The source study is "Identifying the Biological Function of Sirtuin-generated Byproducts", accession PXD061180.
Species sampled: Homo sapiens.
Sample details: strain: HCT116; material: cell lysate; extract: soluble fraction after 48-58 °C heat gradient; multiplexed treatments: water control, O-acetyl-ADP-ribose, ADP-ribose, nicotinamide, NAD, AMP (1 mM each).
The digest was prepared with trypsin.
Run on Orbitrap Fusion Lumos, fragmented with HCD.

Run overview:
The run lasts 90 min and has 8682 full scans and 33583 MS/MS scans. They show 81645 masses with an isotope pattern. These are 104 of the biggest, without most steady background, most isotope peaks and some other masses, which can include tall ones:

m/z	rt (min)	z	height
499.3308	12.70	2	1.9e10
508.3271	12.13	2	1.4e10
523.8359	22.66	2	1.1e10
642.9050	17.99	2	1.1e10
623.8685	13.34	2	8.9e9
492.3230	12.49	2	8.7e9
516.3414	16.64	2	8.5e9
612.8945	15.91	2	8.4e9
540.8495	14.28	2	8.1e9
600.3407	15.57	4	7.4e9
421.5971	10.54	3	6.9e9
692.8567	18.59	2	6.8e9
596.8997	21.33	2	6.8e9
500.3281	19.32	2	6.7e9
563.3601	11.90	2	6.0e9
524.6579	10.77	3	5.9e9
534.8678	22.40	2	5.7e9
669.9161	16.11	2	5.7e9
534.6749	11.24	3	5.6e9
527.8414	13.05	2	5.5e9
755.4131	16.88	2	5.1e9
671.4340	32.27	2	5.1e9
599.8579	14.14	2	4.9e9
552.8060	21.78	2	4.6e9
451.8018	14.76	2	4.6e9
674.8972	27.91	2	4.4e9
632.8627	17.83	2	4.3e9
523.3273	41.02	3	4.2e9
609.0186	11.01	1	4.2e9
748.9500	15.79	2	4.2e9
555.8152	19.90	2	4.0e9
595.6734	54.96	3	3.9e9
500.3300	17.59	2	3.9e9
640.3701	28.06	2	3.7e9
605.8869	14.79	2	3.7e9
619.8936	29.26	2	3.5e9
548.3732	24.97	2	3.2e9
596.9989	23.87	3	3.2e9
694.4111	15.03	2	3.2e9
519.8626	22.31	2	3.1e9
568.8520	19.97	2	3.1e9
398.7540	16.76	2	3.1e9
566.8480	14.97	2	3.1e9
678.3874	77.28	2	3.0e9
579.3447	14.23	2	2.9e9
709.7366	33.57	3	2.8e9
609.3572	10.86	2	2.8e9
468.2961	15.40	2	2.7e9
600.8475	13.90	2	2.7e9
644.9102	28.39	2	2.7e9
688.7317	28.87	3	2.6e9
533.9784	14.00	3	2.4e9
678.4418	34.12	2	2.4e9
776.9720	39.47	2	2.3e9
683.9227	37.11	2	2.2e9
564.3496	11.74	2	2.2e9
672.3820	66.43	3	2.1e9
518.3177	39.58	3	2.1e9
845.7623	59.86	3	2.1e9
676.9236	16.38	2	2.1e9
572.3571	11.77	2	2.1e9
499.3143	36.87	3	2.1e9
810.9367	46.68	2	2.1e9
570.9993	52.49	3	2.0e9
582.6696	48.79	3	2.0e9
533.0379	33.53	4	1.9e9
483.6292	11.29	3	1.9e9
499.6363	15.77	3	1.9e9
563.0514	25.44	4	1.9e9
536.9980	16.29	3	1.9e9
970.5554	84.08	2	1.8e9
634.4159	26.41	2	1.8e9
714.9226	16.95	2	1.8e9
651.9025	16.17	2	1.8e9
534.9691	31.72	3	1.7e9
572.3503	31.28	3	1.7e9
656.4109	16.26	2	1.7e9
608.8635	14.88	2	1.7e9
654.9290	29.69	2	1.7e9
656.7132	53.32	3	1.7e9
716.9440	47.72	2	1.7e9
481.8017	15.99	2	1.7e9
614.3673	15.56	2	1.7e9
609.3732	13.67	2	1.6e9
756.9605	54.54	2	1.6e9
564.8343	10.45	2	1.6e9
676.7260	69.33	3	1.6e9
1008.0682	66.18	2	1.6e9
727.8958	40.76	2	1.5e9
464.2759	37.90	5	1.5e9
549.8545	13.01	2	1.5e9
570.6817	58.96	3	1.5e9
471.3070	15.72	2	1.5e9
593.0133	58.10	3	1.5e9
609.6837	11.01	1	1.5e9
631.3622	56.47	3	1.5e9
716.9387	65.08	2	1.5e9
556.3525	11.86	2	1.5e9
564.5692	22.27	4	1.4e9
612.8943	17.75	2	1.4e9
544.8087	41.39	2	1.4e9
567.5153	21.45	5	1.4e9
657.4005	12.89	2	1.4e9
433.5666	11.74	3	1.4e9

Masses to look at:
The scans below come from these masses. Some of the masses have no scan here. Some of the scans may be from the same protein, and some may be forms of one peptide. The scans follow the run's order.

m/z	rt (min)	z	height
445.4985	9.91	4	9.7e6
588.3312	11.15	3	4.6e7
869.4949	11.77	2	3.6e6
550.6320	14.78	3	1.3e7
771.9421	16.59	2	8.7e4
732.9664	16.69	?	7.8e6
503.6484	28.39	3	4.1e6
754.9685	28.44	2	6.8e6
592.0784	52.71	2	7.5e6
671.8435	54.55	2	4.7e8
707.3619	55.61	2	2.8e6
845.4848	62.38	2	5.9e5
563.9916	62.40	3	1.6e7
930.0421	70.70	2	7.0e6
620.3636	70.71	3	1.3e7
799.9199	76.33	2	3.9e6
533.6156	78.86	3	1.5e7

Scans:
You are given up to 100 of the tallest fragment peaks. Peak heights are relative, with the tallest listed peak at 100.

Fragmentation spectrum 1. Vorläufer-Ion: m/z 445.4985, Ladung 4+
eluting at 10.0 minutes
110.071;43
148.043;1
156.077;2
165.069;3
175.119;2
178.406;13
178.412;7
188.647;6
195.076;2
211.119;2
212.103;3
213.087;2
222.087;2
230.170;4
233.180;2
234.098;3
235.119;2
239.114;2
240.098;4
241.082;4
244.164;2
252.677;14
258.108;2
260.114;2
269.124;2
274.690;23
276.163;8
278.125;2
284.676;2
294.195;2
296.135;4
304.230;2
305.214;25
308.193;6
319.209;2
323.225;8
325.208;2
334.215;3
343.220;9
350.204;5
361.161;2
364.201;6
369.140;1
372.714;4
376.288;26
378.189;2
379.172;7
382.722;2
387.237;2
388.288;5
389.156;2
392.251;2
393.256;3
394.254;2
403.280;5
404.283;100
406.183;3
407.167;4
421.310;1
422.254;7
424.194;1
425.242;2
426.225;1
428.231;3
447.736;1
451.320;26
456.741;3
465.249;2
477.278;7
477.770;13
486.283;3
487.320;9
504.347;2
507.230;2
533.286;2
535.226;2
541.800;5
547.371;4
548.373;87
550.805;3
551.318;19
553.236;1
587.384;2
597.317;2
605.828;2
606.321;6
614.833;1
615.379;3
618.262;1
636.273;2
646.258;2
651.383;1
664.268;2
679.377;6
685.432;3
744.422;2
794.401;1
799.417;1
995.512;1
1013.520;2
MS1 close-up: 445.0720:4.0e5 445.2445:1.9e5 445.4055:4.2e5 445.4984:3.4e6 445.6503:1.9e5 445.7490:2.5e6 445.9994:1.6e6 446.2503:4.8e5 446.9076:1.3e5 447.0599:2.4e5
Identified fragments:
- 110.07: imm. H
- 211.12: TH-CO internal
- 235.12: HP internal
- 239.11: TH internal
- 240.10: QE-H2O internal
- 258.11: QE internal
- 274.69: y2++
- 278.13: GTH-H2O internal
- 296.14: GTH internal
- 305.21: tag ion
- 343.22: y3++
- 376.29: a1
- 404.28: b1
- 422.25: y5++
- 424.19: QGTH internal
- 451.32: y1
- 477.28: y6-H2O++
- 477.77: y6-NH3++
- 486.28: y6++
- 487.32: b2-CH4SO
- 541.80: y7-H2O++
- 548.37: y2
- 550.81: y7++
- 551.32: b2
- 605.83: y8-H2O++
- 606.32: y8-NH3++
- 614.83: y8++
- 615.38: b3-CH4SO
- 651.38: a3
- 679.38: b3
- 685.43: y3
- 744.42: b4-CH4SO
Match: (+304.21)-VM(+15.99)QEQGTHPK(+304.21) (almost certain)

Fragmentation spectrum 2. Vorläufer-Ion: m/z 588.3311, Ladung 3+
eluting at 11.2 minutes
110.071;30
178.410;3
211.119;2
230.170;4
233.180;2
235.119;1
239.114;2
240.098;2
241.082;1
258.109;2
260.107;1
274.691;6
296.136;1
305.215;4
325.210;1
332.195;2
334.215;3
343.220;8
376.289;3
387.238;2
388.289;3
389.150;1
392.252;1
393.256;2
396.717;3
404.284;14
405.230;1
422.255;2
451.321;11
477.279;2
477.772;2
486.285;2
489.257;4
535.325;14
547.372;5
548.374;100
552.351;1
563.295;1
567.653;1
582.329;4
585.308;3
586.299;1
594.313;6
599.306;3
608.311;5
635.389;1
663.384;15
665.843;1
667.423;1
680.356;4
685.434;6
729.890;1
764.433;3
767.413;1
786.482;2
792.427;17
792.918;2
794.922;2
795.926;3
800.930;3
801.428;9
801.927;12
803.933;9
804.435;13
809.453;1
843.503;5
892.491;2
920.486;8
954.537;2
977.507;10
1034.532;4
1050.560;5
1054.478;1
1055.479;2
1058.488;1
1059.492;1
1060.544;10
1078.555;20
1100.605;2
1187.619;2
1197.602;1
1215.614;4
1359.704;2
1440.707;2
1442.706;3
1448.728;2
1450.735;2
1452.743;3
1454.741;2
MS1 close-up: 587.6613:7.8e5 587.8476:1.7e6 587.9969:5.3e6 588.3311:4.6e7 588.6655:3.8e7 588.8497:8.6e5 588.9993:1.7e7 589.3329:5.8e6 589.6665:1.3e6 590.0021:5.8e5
Against scan 1, this peptide measures about 15.99 Da lighter. Shared peaks include that scan's b1, y1, y2, y2++, y3, y3++, y5++ and y6++. Shifted by that mass: that scan's b2 to 535.33, b3 to 663.38.
Identified fragments:
- 110.07: imm. H
- 211.12: TH-CO internal
- 235.12: HP internal
- 239.11: TH internal
- 240.10: QE-H2O internal
- 258.11: QE internal
- 260.11: MQ internal
- 274.69: y2++
- 296.14: GTH internal
- 305.22: tag ion
- 343.22: y3++
- 376.29: a1
- 389.15: MQE internal
- 404.28: b1
- 422.26: y5++
- 451.32: y1
- 477.28: y6-H2O++
- 477.77: y6-NH3++
- 486.29: y6++
- 535.33: b2
- 548.37: y2
- 582.33: parent-H2O+++
- 599.31: b8-H2O++
- 608.31: b8++
- 635.39: a3
- 663.38: b3
- 667.42: y3-H2O
- 680.36: y9++
- 685.43: y3
- 764.43: a4
- 786.48: y4
- 792.43: b4
- 843.50: y5
- 892.49: a5
- 920.49: b5
- 954.54: y6-NH3
- 977.51: b6
- 1050.56: a7
- 1060.54: b7-H2O
- 1078.56: b7
- 1100.61: y7
- 1187.62: a8
- 1197.60: b8-H2O
- 1215.61: b8
- 1359.70: y9
Match: (+304.21)-VMQEQGTHPK(+304.21) (almost certain)

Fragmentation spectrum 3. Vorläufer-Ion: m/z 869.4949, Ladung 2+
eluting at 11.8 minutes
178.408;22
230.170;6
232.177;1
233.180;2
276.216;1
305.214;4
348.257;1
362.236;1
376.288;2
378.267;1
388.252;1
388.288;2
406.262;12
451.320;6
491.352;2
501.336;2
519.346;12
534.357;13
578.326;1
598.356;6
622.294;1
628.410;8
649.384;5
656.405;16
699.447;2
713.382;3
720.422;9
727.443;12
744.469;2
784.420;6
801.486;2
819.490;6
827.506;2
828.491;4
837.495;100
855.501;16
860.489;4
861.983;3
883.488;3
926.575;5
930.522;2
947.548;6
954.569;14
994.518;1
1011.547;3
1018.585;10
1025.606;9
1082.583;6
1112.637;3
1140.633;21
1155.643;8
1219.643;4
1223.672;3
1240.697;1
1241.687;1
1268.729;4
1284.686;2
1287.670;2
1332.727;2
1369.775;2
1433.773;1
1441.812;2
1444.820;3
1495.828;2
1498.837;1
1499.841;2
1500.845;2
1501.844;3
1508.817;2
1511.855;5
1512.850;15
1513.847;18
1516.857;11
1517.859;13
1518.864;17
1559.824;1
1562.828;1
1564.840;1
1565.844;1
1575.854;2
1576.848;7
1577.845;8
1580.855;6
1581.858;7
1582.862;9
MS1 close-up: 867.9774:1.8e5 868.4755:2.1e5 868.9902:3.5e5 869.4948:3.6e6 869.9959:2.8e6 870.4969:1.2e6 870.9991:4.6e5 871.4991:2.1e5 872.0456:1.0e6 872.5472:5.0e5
Identified fragments:
- 305.21: tag ion
- 378.27: a1
- 406.26: b1
- 451.32: y1
- 491.35: a2
- 501.34: b2-H2O
- 519.35: b2
- 534.36: y2-CH4SO
- 598.36: y2
- 628.41: a3
- 649.38: y3-CH4SO
- 656.41: b3
- 699.45: a4
- 713.38: y3
- 720.42: y4-CH4SO
- 727.44: b4
- 784.42: y4
- 819.49: y5-CH4SO
- 827.51: a5
- 837.50: b5-H2O
- 855.50: b5
- 860.49: parent-H2O++
- 883.49: y5
- 926.58: a6
- 947.55: y6-CH4SO
- 954.57: b6
- 994.52: y6-NH3
- 1011.55: y6
- 1018.59: y7-CH4SO
- 1025.61: b7
- 1082.58: y7
- 1112.64: a8
- 1140.63: b8
- 1155.64: y8-CH4SO
- 1219.64: y8
- 1223.67: b9-CH4SO
- 1268.73: y9-CH4SO
- 1287.67: b9
- 1332.73: y9
Match: (+304.21)-TLHAQVADM(+15.99)K(+304.21) (almost certain)

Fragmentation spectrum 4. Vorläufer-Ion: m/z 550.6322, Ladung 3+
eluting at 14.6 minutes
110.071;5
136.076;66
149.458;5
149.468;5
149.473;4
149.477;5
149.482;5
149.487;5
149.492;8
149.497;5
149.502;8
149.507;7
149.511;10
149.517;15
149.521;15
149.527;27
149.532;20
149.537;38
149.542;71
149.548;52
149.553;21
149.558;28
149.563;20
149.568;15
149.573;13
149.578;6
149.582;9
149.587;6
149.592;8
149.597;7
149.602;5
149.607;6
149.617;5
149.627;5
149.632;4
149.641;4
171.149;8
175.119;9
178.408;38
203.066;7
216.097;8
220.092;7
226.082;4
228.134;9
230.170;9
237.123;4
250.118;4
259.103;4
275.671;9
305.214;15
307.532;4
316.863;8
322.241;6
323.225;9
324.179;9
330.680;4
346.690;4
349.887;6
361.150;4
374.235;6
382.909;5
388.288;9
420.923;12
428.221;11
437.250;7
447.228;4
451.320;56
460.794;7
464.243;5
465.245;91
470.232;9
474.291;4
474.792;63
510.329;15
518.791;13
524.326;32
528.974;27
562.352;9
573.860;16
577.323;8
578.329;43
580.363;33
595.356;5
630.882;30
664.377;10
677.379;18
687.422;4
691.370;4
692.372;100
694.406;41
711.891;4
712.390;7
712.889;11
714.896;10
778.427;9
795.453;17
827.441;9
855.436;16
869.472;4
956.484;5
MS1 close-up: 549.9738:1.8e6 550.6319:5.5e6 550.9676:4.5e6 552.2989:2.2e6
Identified fragments:
- 136.08: imm. Y
- 305.21: tag ion
- 437.25: a1
- 451.32: y1
- 465.25: b1
- 562.35: y2-H2O
- 578.33: b2
- 580.36: y2
- 664.38: a3
- 677.38: y3-NH3
- 692.37: b3
- 694.41: y3
- 778.43: y4-NH3
- 795.45: y4
- 827.44: a4
- 855.44: b4
- 956.48: b5
Match: (+304.21)-C(+57.02)INYTNEK(+304.21) (almost certain)

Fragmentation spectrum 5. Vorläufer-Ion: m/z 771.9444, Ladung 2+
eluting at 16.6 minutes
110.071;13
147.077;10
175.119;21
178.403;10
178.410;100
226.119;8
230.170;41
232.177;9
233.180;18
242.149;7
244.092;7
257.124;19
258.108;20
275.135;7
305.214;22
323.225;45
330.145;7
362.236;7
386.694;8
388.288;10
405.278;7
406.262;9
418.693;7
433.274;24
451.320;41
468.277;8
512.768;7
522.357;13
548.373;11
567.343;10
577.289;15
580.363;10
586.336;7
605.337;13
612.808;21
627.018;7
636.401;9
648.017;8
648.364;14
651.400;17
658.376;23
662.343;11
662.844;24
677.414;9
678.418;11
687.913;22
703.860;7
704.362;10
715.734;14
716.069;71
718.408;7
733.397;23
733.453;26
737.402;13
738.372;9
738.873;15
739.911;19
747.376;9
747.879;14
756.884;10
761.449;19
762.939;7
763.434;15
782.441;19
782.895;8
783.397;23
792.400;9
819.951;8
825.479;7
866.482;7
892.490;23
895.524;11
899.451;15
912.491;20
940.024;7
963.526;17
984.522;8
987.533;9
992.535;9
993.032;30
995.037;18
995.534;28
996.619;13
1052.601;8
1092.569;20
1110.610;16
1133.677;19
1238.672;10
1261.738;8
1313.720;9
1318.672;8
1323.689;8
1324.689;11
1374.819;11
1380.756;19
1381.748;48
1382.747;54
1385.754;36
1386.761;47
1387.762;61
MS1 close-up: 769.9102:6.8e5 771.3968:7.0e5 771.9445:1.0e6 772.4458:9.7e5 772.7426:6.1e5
Identified fragments:
- 305.21: tag ion
- 405.28: a1
- 433.27: b1
- 451.32: y1
- 580.36: y2
- 648.36: b3
- 651.40: y3
- 733.45: a4
- 761.45: b4
- 762.94: parent-H2O++
- 763.43: parent-NH3++
- 782.44: y4
- 892.49: b5
- 895.52: y5
- 963.53: b6
- 1092.57: b7
- 1110.61: y7
Match: (+304.21)-QSQLMAEK(+304.21) (almost certain)

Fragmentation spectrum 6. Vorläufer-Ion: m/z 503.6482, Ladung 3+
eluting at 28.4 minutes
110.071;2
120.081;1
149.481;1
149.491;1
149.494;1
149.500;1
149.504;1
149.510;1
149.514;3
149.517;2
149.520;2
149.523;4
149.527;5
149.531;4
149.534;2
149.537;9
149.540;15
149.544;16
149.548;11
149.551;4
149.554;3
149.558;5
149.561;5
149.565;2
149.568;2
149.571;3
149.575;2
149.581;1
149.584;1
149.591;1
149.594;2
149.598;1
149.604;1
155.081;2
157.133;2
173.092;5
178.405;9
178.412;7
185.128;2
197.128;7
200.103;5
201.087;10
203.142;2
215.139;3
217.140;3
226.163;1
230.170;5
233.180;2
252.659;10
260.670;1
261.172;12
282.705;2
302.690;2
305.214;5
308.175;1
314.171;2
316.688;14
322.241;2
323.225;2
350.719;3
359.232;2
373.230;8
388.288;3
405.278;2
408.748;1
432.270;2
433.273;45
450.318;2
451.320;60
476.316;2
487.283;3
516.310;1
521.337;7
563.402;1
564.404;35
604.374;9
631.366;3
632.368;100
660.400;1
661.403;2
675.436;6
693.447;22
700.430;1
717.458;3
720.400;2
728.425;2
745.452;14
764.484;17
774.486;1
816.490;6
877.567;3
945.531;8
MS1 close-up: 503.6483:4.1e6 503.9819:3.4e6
Identified fragments:
- 157.13: IA-CO internal
- 173.09: AE-CO internal
- 185.13: IA internal
- 200.10: AQ internal
- 201.09: AE internal
- 226.16: y1++
- 282.71: y2++
- 305.21: tag ion
- 314.17: IAE internal
- 405.28: a1
- 433.27: b1
- 451.32: y1
- 476.32: a2
- 487.28: b2-NH3
- 564.40: y2
- 604.37: a3
- 632.37: b3
- 675.44: y3-H2O
- 693.45: y3
- 717.46: a4
- 728.43: b4-NH3
- 745.45: b4
- 764.48: y4
- 816.49: b5
- 877.57: y5
- 945.53: b6
Match: (+304.21)-QAQIAELK(+304.21) (almost certain)

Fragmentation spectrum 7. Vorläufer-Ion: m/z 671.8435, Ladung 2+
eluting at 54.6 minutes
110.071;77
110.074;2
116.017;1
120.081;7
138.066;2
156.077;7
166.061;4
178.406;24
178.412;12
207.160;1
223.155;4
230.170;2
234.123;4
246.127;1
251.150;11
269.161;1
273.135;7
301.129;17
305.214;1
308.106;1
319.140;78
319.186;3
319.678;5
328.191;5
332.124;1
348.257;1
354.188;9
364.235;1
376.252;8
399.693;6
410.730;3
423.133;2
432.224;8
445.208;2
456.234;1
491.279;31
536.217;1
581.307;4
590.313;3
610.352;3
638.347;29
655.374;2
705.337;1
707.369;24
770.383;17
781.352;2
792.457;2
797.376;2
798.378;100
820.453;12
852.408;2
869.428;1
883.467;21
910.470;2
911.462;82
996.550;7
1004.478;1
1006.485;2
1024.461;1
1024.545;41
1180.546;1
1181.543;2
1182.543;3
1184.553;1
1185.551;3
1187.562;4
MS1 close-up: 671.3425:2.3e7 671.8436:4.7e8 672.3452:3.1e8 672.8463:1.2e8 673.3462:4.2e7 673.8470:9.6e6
Identified fragments:
- 110.07: imm. H
- 120.08: imm. F
- 223.16: IH-CO internal
- 251.15: IH internal
- 301.13: y2-H2O
- 305.21: tag ion
- 308.11: FC(+57.02) internal
- 319.14: y2
- 348.26: a1
- 364.24: IIH internal
- 376.25: b1
- 423.13: DFC(+57.02) internal
- 432.22: y3
- 491.28: b2
- 536.22: DFC(+57.02)I internal
- 581.31: b7++
- 610.35: a3
- 638.35: b3
- 705.34: y5
- 770.38: a4
- 798.38: b4
- 852.41: y6
- 883.47: a5
- 911.46: b5
- 996.55: a6
- 1024.55: b6
Match: (+304.21)-ADFC(+57.02)IIHY (almost certain)

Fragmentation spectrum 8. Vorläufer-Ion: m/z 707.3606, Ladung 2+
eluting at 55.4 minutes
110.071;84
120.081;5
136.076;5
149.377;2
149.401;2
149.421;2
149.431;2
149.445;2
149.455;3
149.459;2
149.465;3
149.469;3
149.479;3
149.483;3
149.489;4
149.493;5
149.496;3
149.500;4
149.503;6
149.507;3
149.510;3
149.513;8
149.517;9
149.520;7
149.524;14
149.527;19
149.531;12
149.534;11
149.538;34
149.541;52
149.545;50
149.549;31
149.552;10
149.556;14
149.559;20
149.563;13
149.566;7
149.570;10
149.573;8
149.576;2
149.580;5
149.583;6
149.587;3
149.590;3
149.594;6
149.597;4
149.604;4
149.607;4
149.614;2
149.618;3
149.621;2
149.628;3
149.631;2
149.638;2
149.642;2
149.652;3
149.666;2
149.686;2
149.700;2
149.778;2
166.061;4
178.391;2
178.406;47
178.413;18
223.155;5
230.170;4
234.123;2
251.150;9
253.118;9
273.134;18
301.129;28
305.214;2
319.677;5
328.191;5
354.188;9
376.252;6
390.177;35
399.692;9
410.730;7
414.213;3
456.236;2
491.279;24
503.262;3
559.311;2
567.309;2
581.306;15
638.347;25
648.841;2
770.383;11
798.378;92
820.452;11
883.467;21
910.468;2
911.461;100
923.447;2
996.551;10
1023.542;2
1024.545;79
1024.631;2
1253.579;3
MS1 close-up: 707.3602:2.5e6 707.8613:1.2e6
Relative to scan 7, this peptide measures about 71.03 Da heavier. Shared peaks include that scan's b1, b2, b3, b4, b5, b6 and b7++. Moved by the same mass: scan 7's y2 to 390.18 (y3 here), y3 to 503.26 (y4 here), y6 to 923.45 (y7 here).
Identified fragments:
- 110.07: imm. H
- 120.08: imm. F
- 136.08: imm. Y
- 223.16: IH-CO internal
- 251.15: IH internal
- 253.12: y2
- 273.13: HY-CO internal
- 301.13: HY internal
- 305.21: tag ion
- 376.25: b1
- 390.18: y3
- 414.21: IHY internal
- 491.28: b2
- 503.26: y4
- 581.31: b7++
- 638.35: b3
- 770.38: a4
- 798.38: b4
- 883.47: a5
- 911.46: b5
- 923.45: y7
- 996.55: a6
- 1024.55: b6
Match: (+304.21)-ADFC(+57.02)IIHYA (almost certain)

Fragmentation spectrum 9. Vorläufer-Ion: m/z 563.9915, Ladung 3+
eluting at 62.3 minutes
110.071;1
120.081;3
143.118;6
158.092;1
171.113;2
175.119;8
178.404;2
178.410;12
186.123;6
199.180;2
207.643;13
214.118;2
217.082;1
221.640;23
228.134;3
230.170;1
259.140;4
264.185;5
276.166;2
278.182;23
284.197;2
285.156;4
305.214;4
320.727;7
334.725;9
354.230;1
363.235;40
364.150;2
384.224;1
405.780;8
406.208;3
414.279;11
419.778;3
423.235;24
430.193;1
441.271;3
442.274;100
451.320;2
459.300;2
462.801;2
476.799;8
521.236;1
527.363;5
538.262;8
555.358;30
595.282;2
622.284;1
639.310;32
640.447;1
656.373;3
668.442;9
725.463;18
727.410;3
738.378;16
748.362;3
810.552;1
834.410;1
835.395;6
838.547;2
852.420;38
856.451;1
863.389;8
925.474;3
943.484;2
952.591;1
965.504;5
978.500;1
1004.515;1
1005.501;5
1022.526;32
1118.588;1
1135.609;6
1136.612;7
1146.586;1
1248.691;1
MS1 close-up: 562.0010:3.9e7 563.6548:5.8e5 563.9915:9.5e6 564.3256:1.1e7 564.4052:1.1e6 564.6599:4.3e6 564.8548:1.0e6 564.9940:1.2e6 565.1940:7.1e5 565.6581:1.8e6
Identified fragments:
- 110.07: imm. H
- 120.08: imm. F
- 143.12: LG-CO internal
- 158.09: y1-NH3
- 171.11: LG internal
- 175.12: y1
- 186.12: NV-CO internal
- 214.12: NV internal
- 217.08: TD internal
- 221.64: b1++
- 228.13: IN internal
- 259.14: y2-NH3
- 276.17: y2
- 278.18: b2++
- 284.20: LLG internal
- 285.16: GIN internal
- 305.21: tag ion
- 334.73: b3++
- 354.23: b4-H2O++
- 363.24: b4++
- 364.15: TDF internal
- 384.22: GINV internal
- 406.21: y3-NH3
- 414.28: a1
- 419.78: b5++
- 423.24: y3
- 430.19: NVTD internal
- 442.27: b1
- 476.80: b6++
- 521.24: y4-NH3
- 527.36: a2
- 538.26: y4
- 555.36: b2
- 622.28: y5-NH3
- 639.31: y5
- 640.45: a3
- 668.44: b3
- 725.46: b4
- 738.38: y6
- 810.55: a5
- 834.41: y7-H2O
- 835.40: y7-NH3
- 838.55: b5
- 852.42: y7
- 952.59: b6
- 965.50: y8
- 1004.52: y9-H2O
- 1005.50: y9-NH3
- 1022.53: y9
- 1118.59: y10-NH3
- 1135.61: y10
- 1136.61: y10 isotope
- 1248.69: y11
Match: (+304.21)-HLLGINVTDFTR (almost certain)

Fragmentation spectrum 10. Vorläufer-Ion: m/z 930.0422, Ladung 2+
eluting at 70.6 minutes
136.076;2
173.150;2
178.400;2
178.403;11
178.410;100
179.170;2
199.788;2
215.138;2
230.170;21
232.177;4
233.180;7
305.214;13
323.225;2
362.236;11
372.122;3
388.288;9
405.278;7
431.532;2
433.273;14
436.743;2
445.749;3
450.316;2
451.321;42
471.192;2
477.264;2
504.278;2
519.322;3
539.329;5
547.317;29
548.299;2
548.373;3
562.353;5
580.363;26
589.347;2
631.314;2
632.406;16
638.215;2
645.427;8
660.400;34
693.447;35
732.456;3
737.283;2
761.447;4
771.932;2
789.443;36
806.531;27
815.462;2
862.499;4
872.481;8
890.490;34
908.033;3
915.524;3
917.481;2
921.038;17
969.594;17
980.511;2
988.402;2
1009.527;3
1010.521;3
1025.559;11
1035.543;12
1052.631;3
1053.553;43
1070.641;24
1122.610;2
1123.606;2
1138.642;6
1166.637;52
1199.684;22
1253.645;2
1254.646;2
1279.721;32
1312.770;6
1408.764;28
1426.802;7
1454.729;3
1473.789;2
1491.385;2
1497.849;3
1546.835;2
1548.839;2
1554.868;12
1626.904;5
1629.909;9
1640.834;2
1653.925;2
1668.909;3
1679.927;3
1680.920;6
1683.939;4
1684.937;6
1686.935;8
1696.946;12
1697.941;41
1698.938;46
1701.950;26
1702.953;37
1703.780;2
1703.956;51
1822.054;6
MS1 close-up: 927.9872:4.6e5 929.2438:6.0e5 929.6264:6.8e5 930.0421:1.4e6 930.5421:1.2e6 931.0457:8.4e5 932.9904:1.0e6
Identified fragments:
- 136.08: imm. Y
- 305.21: tag ion
- 362.24: b1
- 405.28: a2
- 433.27: b2
- 451.32: y1
- 519.32: a3
- 547.32: b3
- 562.35: y2-H2O
- 580.36: y2
- 632.41: a4
- 660.40: b4
- 693.45: y3
- 761.45: a5
- 789.44: b5
- 806.53: y4
- 862.50: a6
- 872.48: b6-H2O
- 890.49: b6
- 921.04: parent-H2O++
- 969.59: y5
- 1025.56: a7
- 1035.54: b7-H2O
- 1052.63: y6-H2O
- 1053.55: b7
- 1070.64: y6
- 1138.64: a8
- 1166.64: b8
- 1199.68: y7
- 1279.72: b9
- 1312.77: y8
- 1408.76: b10
- 1426.80: y9
- 1497.85: y10
Match: (+304.21)-GANIETYLLEK(+304.21) (almost certain)

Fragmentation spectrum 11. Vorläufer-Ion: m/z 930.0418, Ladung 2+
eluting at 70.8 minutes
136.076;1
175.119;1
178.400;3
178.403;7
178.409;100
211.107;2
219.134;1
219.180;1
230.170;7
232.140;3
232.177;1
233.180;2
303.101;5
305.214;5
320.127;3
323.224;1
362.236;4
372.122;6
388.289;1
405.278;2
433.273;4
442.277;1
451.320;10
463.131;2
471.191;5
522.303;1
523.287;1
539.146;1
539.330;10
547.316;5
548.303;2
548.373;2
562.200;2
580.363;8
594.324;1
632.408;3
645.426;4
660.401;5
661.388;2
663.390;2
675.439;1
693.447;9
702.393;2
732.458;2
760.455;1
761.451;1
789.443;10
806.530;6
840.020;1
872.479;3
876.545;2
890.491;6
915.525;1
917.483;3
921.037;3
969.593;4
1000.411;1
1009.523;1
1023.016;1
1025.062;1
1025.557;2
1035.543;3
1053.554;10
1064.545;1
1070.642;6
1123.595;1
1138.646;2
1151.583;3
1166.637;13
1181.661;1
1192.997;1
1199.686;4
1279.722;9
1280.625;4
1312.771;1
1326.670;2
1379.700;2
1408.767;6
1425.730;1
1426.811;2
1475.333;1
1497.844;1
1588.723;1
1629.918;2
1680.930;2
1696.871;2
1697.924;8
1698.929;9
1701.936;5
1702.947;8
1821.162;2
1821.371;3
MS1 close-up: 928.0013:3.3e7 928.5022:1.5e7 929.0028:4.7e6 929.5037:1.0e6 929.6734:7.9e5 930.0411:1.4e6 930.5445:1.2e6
The same precursor as scan 10 and at about the same time. The peaks in common include scan 10's y3, y4, y5, y6, y7, y8, y9 and y10.
Identified fragments:
- 136.08: imm. Y
- 305.21: tag ion
- 362.24: b1
- 405.28: a2
- 433.27: b2
- 451.32: y1
- 547.32: b3
- 580.36: y2
- 632.41: a4
- 660.40: b4
- 675.44: y3-H2O
- 693.45: y3
- 761.45: a5
- 789.44: b5
- 806.53: y4
- 872.48: b6-H2O
- 890.49: b6
- 921.04: parent-H2O++
- 969.59: y5
- 1025.56: a7
- 1035.54: b7-H2O
- 1053.55: b7
- 1070.64: y6
- 1138.65: a8
- 1166.64: b8
- 1199.69: y7
- 1279.72: b9
- 1312.77: y8
- 1408.77: b10
- 1426.81: y9
- 1497.84: y10
Match: (+304.21)-GANIETYLLEK(+304.21) (almost certain)

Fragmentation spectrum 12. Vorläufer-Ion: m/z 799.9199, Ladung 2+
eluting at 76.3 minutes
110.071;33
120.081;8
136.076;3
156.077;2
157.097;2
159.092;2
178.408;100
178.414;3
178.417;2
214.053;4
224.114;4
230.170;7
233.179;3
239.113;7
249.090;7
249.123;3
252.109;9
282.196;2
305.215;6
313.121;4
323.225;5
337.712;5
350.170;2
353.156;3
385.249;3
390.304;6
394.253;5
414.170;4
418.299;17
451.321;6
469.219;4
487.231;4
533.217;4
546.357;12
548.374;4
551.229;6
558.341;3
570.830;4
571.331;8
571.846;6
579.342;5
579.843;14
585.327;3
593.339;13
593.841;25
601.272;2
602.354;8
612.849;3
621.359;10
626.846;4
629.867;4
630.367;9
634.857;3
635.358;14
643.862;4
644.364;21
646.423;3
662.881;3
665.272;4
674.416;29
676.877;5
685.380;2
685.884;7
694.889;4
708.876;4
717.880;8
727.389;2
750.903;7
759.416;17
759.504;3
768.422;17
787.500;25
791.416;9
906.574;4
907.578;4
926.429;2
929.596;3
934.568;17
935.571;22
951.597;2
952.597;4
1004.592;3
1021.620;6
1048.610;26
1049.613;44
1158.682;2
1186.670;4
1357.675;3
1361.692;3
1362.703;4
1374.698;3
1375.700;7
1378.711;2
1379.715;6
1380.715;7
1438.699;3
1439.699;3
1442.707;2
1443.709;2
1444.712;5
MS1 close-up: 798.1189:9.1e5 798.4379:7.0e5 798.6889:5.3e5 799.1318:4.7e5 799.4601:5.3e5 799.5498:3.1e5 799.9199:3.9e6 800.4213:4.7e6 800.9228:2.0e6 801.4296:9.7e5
Identified fragments:
- 110.07: imm. H
- 120.08: imm. F
- 249.12: y2-CH4SO
- 305.22: tag ion
- 313.12: y2
- 350.17: y3-CH4SO
- 353.16: NHT internal
- 390.30: a1
- 414.17: y3
- 418.30: b1
- 487.23: y4-CH4SO
- 533.22: y4-H2O
- 546.36: b2
- 551.23: y4
- 593.34: b7++
- 601.27: y5-CH4SO
- 634.86: b8-H2O++
- 643.86: b8++
- 646.42: a3
- 665.27: y5
- 674.42: b3
- 759.50: a4
- 787.50: b4
- 906.57: a5
- 907.58: a5 isotope
- 934.57: b5
- 1048.61: b6
Match: (+304.21)-LQQLFNHTM(+15.99)F (almost certain)

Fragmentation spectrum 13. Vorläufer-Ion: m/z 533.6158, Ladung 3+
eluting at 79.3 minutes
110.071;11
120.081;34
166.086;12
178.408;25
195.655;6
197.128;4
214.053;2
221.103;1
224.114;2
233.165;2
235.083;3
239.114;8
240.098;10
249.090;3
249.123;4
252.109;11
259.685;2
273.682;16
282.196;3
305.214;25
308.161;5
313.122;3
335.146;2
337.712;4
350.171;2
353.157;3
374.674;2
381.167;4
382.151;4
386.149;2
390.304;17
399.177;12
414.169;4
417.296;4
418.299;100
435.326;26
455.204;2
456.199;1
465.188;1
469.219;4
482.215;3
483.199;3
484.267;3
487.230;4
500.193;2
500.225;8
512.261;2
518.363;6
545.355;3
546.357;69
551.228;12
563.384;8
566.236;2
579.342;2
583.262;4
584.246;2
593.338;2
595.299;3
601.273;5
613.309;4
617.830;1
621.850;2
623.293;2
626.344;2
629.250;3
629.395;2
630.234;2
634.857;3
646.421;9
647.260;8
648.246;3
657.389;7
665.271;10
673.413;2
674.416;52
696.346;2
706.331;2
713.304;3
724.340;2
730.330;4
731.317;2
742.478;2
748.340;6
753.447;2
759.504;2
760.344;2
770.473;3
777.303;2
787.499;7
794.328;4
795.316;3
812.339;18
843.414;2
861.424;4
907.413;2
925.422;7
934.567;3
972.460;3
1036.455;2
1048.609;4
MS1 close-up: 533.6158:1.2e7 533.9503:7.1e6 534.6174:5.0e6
The same neutral mass as scan 12, in a different charge state, but 3 min later. Shared peaks include scan 12's b4, b5, b6, b7++, y2, y3, y4 and y5.
Identified fragments:
- 110.07: imm. H
- 120.08: imm. F
- 166.09: y1
- 221.10: HT-H2O internal
- 224.11: NH-CO internal
- 239.11: HT internal
- 249.09: TM(+15.99) internal
- 249.12: y2-CH4SO
- 252.11: NH internal
- 305.21: tag ion
- 313.12: y2
- 335.15: NHT-H2O internal
- 350.17: y3-CH4SO
- 353.16: NHT internal
- 386.15: HTM(+15.99) internal
- 390.30: a1
- 399.18: FNH internal
- 414.17: y3
- 418.30: b1
- 487.23: y4-CH4SO
- 500.19: NHTM(+15.99) internal
- 500.23: FNHT internal
- 512.26: LFNH internal
- 518.36: a2
- 546.36: b2
- 551.23: y4
- 593.34: b7++
- 601.27: y5-CH4SO
- 634.86: b8-H2O++
- 646.42: a3
- 647.26: y5-H2O
- 648.25: y5-NH3
- 657.39: b3-NH3
- 665.27: y5
- 674.42: b3
- 748.34: y6-CH4SO
- 759.50: a4
- 770.47: b4-NH3
- 787.50: b4
- 794.33: y6-H2O
- 795.32: y6-NH3
- 812.34: y6
- 861.42: y7-CH4SO
- 907.41: y7-H2O
- 925.42: y7
- 934.57: b5
- 1036.46: y8-NH3
- 1048.61: b6
Match: (+304.21)-LQQLFNHTM(+15.99)F (almost certain)

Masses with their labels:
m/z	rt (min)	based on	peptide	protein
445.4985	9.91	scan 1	(+304.21)-VM(+15.99)QEQGTHPK(+304.21)	MYH9
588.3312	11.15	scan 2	(+304.21)-VMQEQGTHPK(+304.21)	MYH9
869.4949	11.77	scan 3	(+304.21)-TLHAQVADM(+15.99)K(+304.21)	MYH9
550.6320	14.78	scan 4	(+304.21)-C(+57.02)INYTNEK(+304.21)	MYH9 (or a close relative)
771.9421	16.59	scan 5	(+304.21)-QSQLMAEK(+304.21)	MYH9
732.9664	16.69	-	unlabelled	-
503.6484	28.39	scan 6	(+304.21)-QAQIAELK(+304.21)	MYH9 (or a close relative)
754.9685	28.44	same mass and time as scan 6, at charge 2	(+304.21)-QAQIAELK(+304.21)	MYH9 (or a close relative)
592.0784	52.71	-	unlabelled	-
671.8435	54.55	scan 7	(+304.21)-ADFC(+57.02)IIHY	MYH9 (or a close relative)
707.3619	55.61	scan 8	(+304.21)-ADFC(+57.02)IIHYA	MYH9 (or a close relative)
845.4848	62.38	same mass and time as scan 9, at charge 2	(+304.21)-HLLGINVTDFTR	MYH9
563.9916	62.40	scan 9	(+304.21)-HLLGINVTDFTR	MYH9
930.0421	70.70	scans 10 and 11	(+304.21)-GANIETYLLEK(+304.21)	MYH9 (or a close relative)
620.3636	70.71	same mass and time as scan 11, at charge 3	(+304.21)-GANIETYLLEK(+304.21)	MYH9 (or a close relative)
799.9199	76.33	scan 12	(+304.21)-LQQLFNHTM(+15.99)F	MYH9 (or a close relative)
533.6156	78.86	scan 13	(+304.21)-LQQLFNHTM(+15.99)F	MYH9 (or a close relative)

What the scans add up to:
- Scans 1, 2, 3, 4, 5, 6, 7, 8, 9, 10, 11, 12 and 13: 10 peptides of Myosin-9 (MYH9, P35579). These scans cover residues 251-261, 376-387, 468-485, 546-555, 566-574, 875-882, 1068-1075 and 1361-1370 of its 1960 residues. 6 of the peptides could also come from a close relative.